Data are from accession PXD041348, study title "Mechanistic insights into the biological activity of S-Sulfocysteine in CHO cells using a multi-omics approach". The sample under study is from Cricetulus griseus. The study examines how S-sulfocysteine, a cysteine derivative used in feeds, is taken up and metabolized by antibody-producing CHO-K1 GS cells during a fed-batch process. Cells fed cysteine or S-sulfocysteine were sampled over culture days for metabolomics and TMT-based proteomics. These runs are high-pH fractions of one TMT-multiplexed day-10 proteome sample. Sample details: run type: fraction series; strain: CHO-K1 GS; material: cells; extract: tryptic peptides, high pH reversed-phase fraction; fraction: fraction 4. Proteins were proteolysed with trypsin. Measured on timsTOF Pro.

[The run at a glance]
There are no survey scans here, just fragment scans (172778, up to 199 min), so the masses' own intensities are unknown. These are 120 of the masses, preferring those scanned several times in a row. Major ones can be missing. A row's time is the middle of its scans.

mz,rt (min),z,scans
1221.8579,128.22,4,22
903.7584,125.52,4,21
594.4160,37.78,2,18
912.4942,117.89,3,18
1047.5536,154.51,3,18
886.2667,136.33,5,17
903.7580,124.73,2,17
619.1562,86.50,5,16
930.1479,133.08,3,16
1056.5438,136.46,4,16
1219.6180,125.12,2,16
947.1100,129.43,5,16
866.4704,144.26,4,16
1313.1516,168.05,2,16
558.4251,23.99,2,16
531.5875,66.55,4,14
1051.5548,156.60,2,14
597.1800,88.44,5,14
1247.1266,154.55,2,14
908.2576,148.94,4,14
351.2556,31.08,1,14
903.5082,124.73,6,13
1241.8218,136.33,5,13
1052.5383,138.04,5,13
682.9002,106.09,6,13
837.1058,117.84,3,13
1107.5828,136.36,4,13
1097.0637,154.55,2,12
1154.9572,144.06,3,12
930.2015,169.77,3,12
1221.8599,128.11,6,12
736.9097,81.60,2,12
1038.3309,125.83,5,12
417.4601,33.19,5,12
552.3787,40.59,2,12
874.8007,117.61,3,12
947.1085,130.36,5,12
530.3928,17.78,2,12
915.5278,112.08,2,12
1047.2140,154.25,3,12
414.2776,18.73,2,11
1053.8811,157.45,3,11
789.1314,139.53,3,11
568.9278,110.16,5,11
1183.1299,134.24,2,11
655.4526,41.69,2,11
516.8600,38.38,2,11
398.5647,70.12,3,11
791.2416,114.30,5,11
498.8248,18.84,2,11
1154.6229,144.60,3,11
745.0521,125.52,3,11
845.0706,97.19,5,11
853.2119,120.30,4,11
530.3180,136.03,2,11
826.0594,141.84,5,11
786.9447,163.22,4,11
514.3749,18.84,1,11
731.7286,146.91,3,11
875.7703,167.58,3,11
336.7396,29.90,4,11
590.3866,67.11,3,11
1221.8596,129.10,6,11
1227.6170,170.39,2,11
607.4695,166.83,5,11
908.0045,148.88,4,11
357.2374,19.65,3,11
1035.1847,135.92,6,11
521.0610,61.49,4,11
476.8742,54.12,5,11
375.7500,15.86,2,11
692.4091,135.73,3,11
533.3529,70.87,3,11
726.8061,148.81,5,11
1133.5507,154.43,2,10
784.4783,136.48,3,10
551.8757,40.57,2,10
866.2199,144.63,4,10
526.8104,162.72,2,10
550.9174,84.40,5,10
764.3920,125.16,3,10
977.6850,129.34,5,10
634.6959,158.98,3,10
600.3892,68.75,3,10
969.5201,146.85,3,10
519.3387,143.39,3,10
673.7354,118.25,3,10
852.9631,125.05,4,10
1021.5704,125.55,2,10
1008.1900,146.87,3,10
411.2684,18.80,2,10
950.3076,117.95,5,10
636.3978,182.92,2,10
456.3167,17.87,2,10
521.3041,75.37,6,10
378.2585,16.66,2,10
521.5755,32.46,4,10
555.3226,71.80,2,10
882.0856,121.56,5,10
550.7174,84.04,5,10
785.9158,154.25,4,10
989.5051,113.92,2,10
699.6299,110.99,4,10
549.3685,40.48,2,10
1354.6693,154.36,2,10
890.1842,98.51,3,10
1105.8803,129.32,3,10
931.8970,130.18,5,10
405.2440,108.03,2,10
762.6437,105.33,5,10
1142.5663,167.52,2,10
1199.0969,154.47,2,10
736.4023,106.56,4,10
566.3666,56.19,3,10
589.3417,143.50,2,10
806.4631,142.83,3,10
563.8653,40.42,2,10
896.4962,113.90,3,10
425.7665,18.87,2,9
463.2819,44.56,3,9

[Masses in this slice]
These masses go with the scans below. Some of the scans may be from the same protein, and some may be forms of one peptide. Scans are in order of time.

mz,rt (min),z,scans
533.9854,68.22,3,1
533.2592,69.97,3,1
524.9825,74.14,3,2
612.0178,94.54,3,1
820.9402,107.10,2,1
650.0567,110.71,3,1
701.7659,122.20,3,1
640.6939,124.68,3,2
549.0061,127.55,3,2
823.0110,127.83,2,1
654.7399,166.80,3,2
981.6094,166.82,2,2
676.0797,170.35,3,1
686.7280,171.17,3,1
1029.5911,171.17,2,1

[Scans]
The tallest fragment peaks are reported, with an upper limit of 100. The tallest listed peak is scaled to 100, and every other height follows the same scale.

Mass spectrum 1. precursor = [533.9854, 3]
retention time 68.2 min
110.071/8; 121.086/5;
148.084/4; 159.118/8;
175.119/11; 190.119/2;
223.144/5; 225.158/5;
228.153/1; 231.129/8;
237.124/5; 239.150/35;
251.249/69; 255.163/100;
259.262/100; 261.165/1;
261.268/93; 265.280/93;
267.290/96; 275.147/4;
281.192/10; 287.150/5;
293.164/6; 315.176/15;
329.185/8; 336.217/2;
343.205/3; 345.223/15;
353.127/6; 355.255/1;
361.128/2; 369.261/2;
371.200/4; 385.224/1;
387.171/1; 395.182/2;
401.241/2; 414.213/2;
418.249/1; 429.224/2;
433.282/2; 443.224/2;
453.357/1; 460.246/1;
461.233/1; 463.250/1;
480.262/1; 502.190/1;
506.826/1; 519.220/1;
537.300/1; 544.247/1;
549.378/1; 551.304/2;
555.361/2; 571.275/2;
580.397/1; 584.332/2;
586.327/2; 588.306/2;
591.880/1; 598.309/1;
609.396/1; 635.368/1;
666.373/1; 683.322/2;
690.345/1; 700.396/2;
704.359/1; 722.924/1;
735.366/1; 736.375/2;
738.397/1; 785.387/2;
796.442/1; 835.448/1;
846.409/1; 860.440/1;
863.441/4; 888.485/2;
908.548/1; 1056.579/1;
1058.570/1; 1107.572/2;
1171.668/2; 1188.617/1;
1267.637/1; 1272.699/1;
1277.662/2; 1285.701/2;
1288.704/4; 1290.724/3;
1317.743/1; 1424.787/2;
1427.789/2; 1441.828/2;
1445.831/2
Labelled peaks: 175.12 is y1 +R; 345.22 is y3 +LG; 460.25 is y4 +D; 588.31 is y5 +Q; 735.37 is y6 +F; 863.44 is y7 +Q; 369.26 is b1^2 +[+304.2071]-K[+304.2071]; 506.83 is b3^2 +QF; 443.22 is y4-NH3; 571.28 is y5-NH3; 846.41 is y7-NH3
Proposed peptide: [+304.2071]-K[+304.2071]QFQDLGR
Reliability: 0.90
Runners-up: n/a

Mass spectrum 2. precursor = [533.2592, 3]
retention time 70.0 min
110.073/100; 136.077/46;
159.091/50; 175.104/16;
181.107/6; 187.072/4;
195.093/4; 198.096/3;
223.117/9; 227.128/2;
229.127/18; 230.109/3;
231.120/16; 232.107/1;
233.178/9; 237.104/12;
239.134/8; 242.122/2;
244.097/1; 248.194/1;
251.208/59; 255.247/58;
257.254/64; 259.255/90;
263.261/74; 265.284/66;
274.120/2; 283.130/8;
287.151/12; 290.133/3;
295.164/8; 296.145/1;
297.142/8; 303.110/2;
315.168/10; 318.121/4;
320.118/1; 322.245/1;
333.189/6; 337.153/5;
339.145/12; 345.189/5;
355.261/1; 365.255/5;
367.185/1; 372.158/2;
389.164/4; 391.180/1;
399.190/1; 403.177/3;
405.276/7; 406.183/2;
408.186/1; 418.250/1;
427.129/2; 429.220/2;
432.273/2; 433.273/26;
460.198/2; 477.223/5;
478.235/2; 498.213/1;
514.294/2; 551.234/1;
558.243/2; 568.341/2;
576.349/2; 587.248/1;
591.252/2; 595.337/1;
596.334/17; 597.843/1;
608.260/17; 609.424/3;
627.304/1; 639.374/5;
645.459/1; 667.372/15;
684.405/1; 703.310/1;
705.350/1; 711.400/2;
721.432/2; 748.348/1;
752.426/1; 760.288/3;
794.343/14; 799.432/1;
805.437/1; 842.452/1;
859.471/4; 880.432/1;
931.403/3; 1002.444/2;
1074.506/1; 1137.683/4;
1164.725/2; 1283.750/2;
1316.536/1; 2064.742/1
Labelled peaks: 406.18 is y3 +AC[+57.0215]R; 477.22 is y4 +A; 608.26 is y5 +M; 794.34 is y6 +W; 931.40 is y7 +H; 1002.44 is y8 +A; 433.27 is b1 +[+304.2071]-Q; 596.33 is b2 +Y; 667.37 is b3 +A; 318.12 is y2-NH3; 389.16 is y3-NH3; 460.20 is y4-NH3; 405.28 is a1; 568.34 is a2; 639.37 is a3; 274.12 is internal MAA; 303.11 is internal AAC[+57.0215]; 558.24 is internal YAHW; 110.07 is imm(H); 136.08 is imm(Y); 159.09 is imm(W)
Proposed peptide: [+304.2071]-QYAHWMAAC[+57.0215]R
Reliability: 0.99
Runners-up: n/a

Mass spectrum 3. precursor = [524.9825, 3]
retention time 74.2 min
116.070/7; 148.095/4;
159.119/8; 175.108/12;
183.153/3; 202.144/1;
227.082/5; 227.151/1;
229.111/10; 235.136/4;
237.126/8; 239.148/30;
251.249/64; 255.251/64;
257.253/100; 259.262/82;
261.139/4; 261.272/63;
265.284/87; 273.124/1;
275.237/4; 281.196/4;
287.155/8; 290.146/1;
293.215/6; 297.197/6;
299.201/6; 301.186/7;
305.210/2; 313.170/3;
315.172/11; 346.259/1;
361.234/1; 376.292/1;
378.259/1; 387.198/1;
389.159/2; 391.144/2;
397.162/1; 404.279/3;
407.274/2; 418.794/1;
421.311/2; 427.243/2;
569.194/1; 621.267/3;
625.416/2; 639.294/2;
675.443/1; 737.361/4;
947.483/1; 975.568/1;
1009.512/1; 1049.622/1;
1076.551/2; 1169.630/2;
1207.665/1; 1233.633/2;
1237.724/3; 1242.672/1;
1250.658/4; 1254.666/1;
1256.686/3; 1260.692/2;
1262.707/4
Labelled peaks: -
Proposed peptide: unknown

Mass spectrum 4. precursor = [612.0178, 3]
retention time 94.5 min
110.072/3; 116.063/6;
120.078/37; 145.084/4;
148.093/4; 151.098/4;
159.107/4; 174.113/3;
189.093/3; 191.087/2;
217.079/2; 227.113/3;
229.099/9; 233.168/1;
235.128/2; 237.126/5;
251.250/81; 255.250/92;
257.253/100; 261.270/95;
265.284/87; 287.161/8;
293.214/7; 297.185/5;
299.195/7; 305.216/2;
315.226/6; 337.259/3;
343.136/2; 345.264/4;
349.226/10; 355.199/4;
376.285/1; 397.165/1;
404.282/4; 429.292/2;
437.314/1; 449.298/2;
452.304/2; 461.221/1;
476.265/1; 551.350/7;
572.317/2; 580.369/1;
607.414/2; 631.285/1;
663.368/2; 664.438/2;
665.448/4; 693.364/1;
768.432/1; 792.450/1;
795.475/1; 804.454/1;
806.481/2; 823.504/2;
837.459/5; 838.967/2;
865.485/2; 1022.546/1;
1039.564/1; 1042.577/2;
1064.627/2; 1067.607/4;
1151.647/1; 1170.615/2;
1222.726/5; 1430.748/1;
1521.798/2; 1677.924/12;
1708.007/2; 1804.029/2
Labelled peaks: 607.41 is y2 +K[+304.2071]R; 823.50 is y4 +SE; 1039.56 is y6 +SE; 1170.62 is y7 +M; 1430.75 is y9 +FL; 404.28 is b1 +[+304.2071]-V; 551.35 is b2 +F; 664.44 is b3 +L; 795.48 is b4 +M; 806.48 is y4-NH3; 1022.55 is y6-NH3; 376.29 is a1; 120.08 is imm(F); 305.22 is intact tag
Proposed peptide: [+304.2071]-VFLMSESEK[+304.2071]R
Reliability: 0.90
Runners-up: n/a

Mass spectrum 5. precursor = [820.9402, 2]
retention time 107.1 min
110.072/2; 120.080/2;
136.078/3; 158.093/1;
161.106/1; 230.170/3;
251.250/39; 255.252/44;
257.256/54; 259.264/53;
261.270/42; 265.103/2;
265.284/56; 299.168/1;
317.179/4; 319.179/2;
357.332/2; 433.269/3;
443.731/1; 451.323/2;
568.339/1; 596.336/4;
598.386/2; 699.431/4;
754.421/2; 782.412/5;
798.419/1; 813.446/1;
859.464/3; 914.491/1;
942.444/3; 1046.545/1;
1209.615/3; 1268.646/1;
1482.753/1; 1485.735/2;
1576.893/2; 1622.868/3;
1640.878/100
Labelled peaks: 451.32 is y1 +K[+304.2071]; 598.39 is y2 +F; 699.43 is y3 +T; 859.46 is y4 +C[+57.0215]; 433.27 is b1 +[+304.2071]-Q; 596.34 is b2 +Y; 782.41 is b3 +W; 942.44 is b4 +C[+57.0215]; 568.34 is a2; 754.42 is a3; 1640.88 is precursor; 120.08 is imm(F); 136.08 is imm(Y)
Proposed peptide: [+304.2071]-QYWC[+57.0215]TFK[+304.2071]
Reliability: 0.90
Runners-up: n/a

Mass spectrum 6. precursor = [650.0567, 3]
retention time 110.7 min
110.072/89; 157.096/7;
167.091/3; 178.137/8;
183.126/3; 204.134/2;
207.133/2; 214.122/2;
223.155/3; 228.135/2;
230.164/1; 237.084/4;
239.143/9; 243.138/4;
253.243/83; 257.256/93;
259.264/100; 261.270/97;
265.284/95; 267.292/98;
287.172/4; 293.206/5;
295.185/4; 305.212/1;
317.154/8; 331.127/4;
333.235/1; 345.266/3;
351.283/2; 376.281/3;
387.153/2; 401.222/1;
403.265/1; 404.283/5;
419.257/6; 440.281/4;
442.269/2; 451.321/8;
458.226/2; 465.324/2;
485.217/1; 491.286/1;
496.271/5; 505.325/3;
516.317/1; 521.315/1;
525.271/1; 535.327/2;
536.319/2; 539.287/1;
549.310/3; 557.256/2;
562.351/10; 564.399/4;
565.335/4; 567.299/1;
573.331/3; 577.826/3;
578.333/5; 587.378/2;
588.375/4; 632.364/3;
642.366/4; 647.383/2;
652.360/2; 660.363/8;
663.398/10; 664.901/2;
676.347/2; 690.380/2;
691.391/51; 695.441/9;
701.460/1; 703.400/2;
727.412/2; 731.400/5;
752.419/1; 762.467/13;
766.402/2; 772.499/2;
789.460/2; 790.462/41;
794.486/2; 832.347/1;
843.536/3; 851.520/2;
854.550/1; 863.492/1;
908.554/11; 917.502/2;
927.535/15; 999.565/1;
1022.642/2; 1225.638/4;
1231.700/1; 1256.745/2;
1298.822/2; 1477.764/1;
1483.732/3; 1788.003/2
Labelled peaks: 451.32 is y1 +K[+304.2071]; 564.40 is y2 +L; 695.44 is y3 +M; 851.52 is y5 +GV; 908.55 is y6 +G; 404.28 is b1 +[+304.2071]-V; 505.33 is b2 +T; 562.35 is b3 +G; 691.39 is b4 +E; 790.46 is b5 +V; 927.54 is b6 +H; 549.31 is b8^2 +IG; 577.83 is b9^2 +G; 376.28 is a1; 663.40 is a4; 762.47 is a5; 228.14 is internal IGG; 401.22 is internal GVML; 110.07 is imm(H); 305.21 is intact tag
Proposed peptide: [+304.2071]-VTGEVHIGGVMLK[+304.2071]
Reliability: 0.99
Runners-up: n/a

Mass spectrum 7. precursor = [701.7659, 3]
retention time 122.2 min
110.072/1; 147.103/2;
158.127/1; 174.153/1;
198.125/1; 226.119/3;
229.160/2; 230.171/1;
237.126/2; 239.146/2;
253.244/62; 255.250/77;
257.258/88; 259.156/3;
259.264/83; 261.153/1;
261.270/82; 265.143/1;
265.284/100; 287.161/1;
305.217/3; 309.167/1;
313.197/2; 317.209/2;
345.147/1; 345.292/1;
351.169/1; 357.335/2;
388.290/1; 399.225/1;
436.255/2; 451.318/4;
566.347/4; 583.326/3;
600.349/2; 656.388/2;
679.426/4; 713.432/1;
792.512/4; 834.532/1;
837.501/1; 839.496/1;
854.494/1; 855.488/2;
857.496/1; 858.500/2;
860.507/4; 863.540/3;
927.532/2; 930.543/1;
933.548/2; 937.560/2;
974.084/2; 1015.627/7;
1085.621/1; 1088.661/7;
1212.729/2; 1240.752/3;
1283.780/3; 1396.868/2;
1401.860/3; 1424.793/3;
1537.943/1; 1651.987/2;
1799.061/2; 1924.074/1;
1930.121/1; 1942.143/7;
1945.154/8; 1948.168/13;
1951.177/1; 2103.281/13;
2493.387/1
Labelled peaks: 451.32 is y1 +K[+304.2071]; 566.35 is y2 +D; 679.43 is y3 +L; 792.51 is y4 +L; 863.54 is y5 +A; 1088.66 is y7 +PQ; 834.53 is y9^2 +FK[+304.2071]; 436.26 is b1 +[+304.2071]-M; 583.33 is b2 +F; 1015.63 is b3 +K[+304.2071]; 1240.75 is b5 +PQ; 656.39 is b6^2 +A; 1537.94 is b8 +LL; 2103.28 is precursor; 305.22 is intact tag
Proposed peptide: [+304.2071]-MFK[+304.2071]PQALLDK[+304.2071]
Reliability: 0.90
Runners-up: n/a

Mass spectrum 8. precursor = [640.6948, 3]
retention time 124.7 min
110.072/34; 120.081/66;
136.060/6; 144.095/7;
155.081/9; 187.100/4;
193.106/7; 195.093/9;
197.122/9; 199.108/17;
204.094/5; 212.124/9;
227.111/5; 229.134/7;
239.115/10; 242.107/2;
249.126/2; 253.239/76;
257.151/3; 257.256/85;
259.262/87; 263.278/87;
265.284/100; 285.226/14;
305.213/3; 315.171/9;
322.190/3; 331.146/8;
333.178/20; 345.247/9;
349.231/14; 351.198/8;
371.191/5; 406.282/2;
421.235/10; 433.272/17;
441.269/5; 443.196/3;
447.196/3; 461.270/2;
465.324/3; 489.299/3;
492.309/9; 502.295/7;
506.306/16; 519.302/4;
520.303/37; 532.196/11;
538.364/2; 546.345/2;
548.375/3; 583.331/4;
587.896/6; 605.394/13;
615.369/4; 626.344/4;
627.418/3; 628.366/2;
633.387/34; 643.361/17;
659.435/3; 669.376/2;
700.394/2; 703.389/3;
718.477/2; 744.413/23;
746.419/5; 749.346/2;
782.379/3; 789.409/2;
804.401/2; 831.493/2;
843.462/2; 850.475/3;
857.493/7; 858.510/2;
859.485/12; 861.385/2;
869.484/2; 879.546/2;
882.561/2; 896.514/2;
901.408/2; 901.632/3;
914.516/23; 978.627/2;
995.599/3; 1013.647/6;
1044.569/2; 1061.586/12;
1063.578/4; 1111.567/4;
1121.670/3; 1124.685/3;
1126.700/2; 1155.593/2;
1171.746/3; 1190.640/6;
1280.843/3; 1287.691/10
Labelled peaks: 506.31 is y4; 643.36 is y5 +H; 322.19 is y5^2; 744.41 is y6 +T; 857.49 is y7 +I; 914.52 is y8 +G; 1061.59 is y9 +F; 1190.64 is y10 +E; 1287.69 is y11 +P; 433.27 is b1 +[+304.2071]-Q; 520.30 is b2 +S; 633.39 is b3 +L; 859.49 is b5 +PE; 1063.58 is b7 +FG; 229.13 is y2-NH3; 626.34 is y5-NH3; 896.51 is y8-H2O; 1044.57 is y9-NH3; 502.30 is b2-H2O; 615.37 is b3-H2O; 492.31 is a2; 605.39 is a3; 831.49 is a5; 110.07 is imm(H); 120.08 is imm(F); 305.21 is intact tag
Proposed peptide: [+304.2071]-QSLPEFGITHFIAR
Reliability: 0.99
Runners-up: n/a

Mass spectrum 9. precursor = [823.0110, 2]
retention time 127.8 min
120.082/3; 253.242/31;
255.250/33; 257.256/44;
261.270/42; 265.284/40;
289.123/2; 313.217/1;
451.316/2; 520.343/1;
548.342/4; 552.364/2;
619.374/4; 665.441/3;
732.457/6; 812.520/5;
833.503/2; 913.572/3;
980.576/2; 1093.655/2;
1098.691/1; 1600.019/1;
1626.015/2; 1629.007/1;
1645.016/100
Labelled peaks: 451.32 is y1 +K[+304.2071]; 552.36 is y2 +T; 665.44 is y3 +L; 812.52 is y4 +F; 913.57 is y5 +T; 548.34 is b3 +[+304.2071]-SGV; 619.37 is b4 +A; 732.46 is b5 +I; 833.50 is b6 +T; 980.58 is b7 +F; 1093.66 is b8 +L; 520.34 is a3; 1645.02 is precursor; 120.08 is imm(F)
Proposed peptide: [+304.2071]-SGVAITFLTK[+304.2071]
Reliability: 0.90
Runners-up: n/a

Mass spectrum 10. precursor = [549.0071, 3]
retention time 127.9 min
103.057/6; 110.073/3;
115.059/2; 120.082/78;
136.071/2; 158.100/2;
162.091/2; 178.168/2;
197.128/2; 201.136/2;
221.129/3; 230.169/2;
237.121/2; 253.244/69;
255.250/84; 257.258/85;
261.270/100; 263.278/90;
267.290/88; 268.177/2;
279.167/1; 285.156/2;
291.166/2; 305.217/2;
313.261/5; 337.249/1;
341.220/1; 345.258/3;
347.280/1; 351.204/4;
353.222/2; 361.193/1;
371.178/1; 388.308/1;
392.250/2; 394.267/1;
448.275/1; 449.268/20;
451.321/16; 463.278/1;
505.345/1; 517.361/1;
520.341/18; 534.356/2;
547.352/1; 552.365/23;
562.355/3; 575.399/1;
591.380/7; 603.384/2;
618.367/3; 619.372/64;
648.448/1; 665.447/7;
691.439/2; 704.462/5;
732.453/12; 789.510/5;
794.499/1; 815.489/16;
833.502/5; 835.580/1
The same neutral mass as scan 9, at another charge and at about the same time. The peaks in common include that scan's b4, b5, b6, y1, y2 and y3.
Labelled peaks: 451.32 is y1 +K[+304.2071]; 552.37 is y2 +T; 665.45 is y3 +L; 392.25 is b1 +[+304.2071]-S; 449.27 is b2 +G; 619.37 is b4 +VA; 732.45 is b5 +I; 833.50 is b6 +T; 534.36 is y2-H2O; 268.18 is y2-NH3^2; 794.50 is y4-H2O; 448.28 is y5-H2O^2; 815.49 is b6-H2O; 520.34 is a3; 591.38 is a4; 704.46 is a5; 341.22 is internal GVAI; 120.08 is imm(F)
Proposed peptide: [+304.2071]-SGVAITFLTK[+304.2071]
Reliability: 0.99
Runners-up: n/a

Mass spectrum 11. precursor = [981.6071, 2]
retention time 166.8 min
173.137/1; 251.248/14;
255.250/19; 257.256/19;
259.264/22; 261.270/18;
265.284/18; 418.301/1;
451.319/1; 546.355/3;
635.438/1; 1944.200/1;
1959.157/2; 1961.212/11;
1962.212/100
Labelled peaks: 451.32 is y1 +K[+304.2071]; 635.44 is y3 +LA; 418.30 is b1 +[+304.2071]-I; 546.36 is b2 +Q; 1962.21 is precursor
Proposed peptide: [+304.2071]-IQPLSLEELLAK[+304.2071]
Reliability: 0.90
Runners-up: n/a

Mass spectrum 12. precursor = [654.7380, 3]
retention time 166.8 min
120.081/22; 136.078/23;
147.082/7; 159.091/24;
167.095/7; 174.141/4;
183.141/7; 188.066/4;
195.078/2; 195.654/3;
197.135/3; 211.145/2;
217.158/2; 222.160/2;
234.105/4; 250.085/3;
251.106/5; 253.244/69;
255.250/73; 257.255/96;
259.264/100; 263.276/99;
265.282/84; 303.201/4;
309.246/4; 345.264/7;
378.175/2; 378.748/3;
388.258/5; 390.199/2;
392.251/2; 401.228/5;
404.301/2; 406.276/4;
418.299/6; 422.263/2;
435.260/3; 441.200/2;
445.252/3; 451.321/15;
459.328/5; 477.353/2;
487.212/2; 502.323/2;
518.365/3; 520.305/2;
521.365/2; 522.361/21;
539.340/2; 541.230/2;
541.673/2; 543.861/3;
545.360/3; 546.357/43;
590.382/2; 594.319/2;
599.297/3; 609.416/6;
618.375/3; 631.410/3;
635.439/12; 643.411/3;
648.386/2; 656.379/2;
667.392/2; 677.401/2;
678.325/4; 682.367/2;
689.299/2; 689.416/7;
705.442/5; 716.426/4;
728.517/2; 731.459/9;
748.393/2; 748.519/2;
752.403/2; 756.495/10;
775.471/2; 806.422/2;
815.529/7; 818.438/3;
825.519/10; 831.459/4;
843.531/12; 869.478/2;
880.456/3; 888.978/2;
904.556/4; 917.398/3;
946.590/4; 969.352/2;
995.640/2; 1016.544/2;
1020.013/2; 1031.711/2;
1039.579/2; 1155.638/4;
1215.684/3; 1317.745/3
Same neutral mass as scan 11, at another charge and at about the same time. Recurring here: that scan's b1, b2, y1 and y3.
Labelled peaks: 451.32 is y1 +K[+304.2071]; 522.36 is y2 +A; 635.44 is y3 +L; 748.52 is y4 +L; 418.30 is b1 +[+304.2071]-I; 546.36 is b2 +Q; 643.41 is b3 +P; 756.50 is b4 +L; 843.53 is b5 +S; 825.52 is b5-H2O; 518.37 is a2; 815.53 is a5
Proposed peptide: [+304.2071]-IQPLSLEELLAK[+304.2071]
Reliability: 0.90
Runners-up: n/a
Apparently also in the isolation window: [+304.2071]-VVDLMAYMASK[+304.2071]E, charge 3, m/z 655.69; its peaks: 618.38 is b3; 667.39 is y3; 731.46 is b4; 869.48 is y5

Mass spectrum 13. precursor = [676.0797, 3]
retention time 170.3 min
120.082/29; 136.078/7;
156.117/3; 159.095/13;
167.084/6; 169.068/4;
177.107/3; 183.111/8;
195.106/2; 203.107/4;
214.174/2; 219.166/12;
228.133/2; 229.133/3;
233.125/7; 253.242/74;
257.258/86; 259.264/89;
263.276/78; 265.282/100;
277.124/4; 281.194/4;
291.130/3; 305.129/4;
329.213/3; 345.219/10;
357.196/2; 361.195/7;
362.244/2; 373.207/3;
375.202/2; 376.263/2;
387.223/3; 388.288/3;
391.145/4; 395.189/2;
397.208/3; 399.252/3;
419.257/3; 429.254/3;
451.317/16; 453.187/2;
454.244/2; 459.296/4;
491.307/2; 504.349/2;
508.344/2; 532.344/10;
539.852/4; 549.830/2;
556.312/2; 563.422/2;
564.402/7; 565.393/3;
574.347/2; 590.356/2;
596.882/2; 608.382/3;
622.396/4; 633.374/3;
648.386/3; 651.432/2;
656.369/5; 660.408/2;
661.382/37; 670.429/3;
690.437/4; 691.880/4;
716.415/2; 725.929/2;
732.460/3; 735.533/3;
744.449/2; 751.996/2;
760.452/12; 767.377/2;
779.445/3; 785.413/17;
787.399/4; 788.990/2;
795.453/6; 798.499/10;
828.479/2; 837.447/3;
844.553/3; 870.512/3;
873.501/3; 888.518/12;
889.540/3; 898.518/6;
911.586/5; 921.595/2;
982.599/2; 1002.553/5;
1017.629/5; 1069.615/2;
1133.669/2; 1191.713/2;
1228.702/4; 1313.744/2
Labelled peaks: 451.32 is y1 +K[+304.2071]; 564.40 is y2 +L; 798.50 is y4 +SF; 911.59 is y5 +L; 419.26 is b1 +[+304.2071]-N; 532.34 is b2 +L; 661.38 is b3 +E; 760.45 is b4 +V; 888.52 is b5 +Q; 1002.55 is b6 +N; 1228.70 is b8 +IL; 504.35 is a2; 732.46 is a4; 120.08 is imm(F)
Proposed peptide: [+304.2071]-NLEVQNILSFLK[+304.2071]
Reliability: 0.99
Runners-up: n/a

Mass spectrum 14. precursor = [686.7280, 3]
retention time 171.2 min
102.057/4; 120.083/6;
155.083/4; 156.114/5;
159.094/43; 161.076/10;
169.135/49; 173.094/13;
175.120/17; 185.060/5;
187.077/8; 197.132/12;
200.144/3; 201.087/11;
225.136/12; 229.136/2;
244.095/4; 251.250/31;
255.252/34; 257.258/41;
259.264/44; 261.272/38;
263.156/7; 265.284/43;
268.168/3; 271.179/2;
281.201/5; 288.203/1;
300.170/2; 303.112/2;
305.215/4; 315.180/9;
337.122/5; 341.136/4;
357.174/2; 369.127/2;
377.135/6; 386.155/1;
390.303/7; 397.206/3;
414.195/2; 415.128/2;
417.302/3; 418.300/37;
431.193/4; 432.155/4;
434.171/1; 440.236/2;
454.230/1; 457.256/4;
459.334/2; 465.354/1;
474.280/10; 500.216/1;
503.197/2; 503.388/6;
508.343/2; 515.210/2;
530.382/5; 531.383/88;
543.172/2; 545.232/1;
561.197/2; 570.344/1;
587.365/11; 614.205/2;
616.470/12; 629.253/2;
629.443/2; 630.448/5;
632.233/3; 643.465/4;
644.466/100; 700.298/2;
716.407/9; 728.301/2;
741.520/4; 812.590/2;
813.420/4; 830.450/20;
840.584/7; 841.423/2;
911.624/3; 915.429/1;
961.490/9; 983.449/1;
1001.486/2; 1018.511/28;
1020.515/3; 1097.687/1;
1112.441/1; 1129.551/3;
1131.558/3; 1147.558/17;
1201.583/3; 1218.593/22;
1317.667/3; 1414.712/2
Labelled peaks: 175.12 is y1 +R; 288.20 is y2 +L; 474.28 is y3 +W; 587.37 is y4 +I; 716.41 is y5 +E; 830.45 is y6 +N; 961.49 is y7 +M; 1018.51 is y8 +G; 1147.56 is y9 +E; 1218.59 is y10 +A; 1317.67 is y11 +V; 1414.71 is y12 +P; 418.30 is b1 +[+304.2071]-L; 531.38 is b2 +L; 644.47 is b3 +I; 741.52 is b4 +P; 840.58 is b5 +V; 911.62 is b6 +A; 1097.69 is b8 +EG; 271.18 is y2-NH3; 457.26 is y3-NH3; 570.34 is y4-NH3; 813.42 is y6-NH3; 1001.49 is y8-NH3; 1129.55 is y9-H2O; 390.30 is a1; 503.39 is a2; 616.47 is a3; 812.59 is a5; 201.09 is internal AE; 244.10 is internal NE; 300.17 is internal IW; 303.11 is internal GMN; 357.17 is internal NEI; 397.21 is internal PVAE; 432.16 is internal EGMN; 454.23 is internal PVAEG; 159.09 is imm(W); 305.22 is intact tag
Proposed peptide: [+304.2071]-LLIPVAEGMNEIWLR
Reliability: 0.99
Runners-up: n/a

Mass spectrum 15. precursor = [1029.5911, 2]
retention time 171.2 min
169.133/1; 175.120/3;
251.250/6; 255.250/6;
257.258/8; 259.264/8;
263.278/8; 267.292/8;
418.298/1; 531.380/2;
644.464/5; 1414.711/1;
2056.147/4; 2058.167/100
The same neutral mass as scan 14, at another charge and at about the same time. Shared peaks include that scan's b1, b2, b3, y1 and y12.
Labelled peaks: 175.12 is y1 +R; 1414.71 is y12; 418.30 is b1 +[+304.2071]-L; 531.38 is b2 +L; 644.46 is b3 +I; 2058.17 is precursor
Proposed peptide: [+304.2071]-LLIPVAEGMNEIWLR
Reliability: 0.90
Runners-up: n/a

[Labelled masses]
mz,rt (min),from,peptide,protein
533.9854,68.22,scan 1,[+304.2071]-K[+304.2071]QFQDLGR,Ddx23
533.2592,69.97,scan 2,[+304.2071]-QYAHWMAAC[+57.0215]R,Fermt2
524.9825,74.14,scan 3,unknown,-
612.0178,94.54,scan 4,[+304.2071]-VFLMSESEK[+304.2071]R,Ddx23
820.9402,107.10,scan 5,[+304.2071]-QYWC[+57.0215]TFK[+304.2071],Fermt2
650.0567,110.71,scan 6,[+304.2071]-VTGEVHIGGVMLK[+304.2071],Fermt2
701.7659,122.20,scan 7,[+304.2071]-MFK[+304.2071]PQALLDK[+304.2071],Fermt2
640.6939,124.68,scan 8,[+304.2071]-QSLPEFGITHFIAR,Fermt2
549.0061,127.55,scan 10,[+304.2071]-SGVAITFLTK[+304.2071],Ddx23
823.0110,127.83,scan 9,[+304.2071]-SGVAITFLTK[+304.2071],Ddx23
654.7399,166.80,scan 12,[+304.2071]-IQPLSLEELLAK[+304.2071],Ddx23
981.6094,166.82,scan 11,[+304.2071]-IQPLSLEELLAK[+304.2071],Ddx23
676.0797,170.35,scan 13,[+304.2071]-NLEVQNILSFLK[+304.2071],Fermt2
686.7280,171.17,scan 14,[+304.2071]-LLIPVAEGMNEIWLR,Fermt2
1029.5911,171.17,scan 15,[+304.2071]-LLIPVAEGMNEIWLR,Fermt2

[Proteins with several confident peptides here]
- Scans 1, 4, 9, 10, 11 and 12: 4 peptides of Probable ATP-dependent RNA helicase DDX23 (Ddx23, G3I6K0). These scans cover residues 138-149, 195-202, 642-651 and 760-769 of its 819 residues.
- Scans 2, 5, 6, 7, 8, 13, 14 and 15: 7 peptides of Fermitin family homolog 2 isoform X2 (Fermt2, A0A8C2QEF2). These scans cover residues 35-47, 247-256, 405-411, 454-468, 474-483, 497-508 and 574-587 of its 691 residues.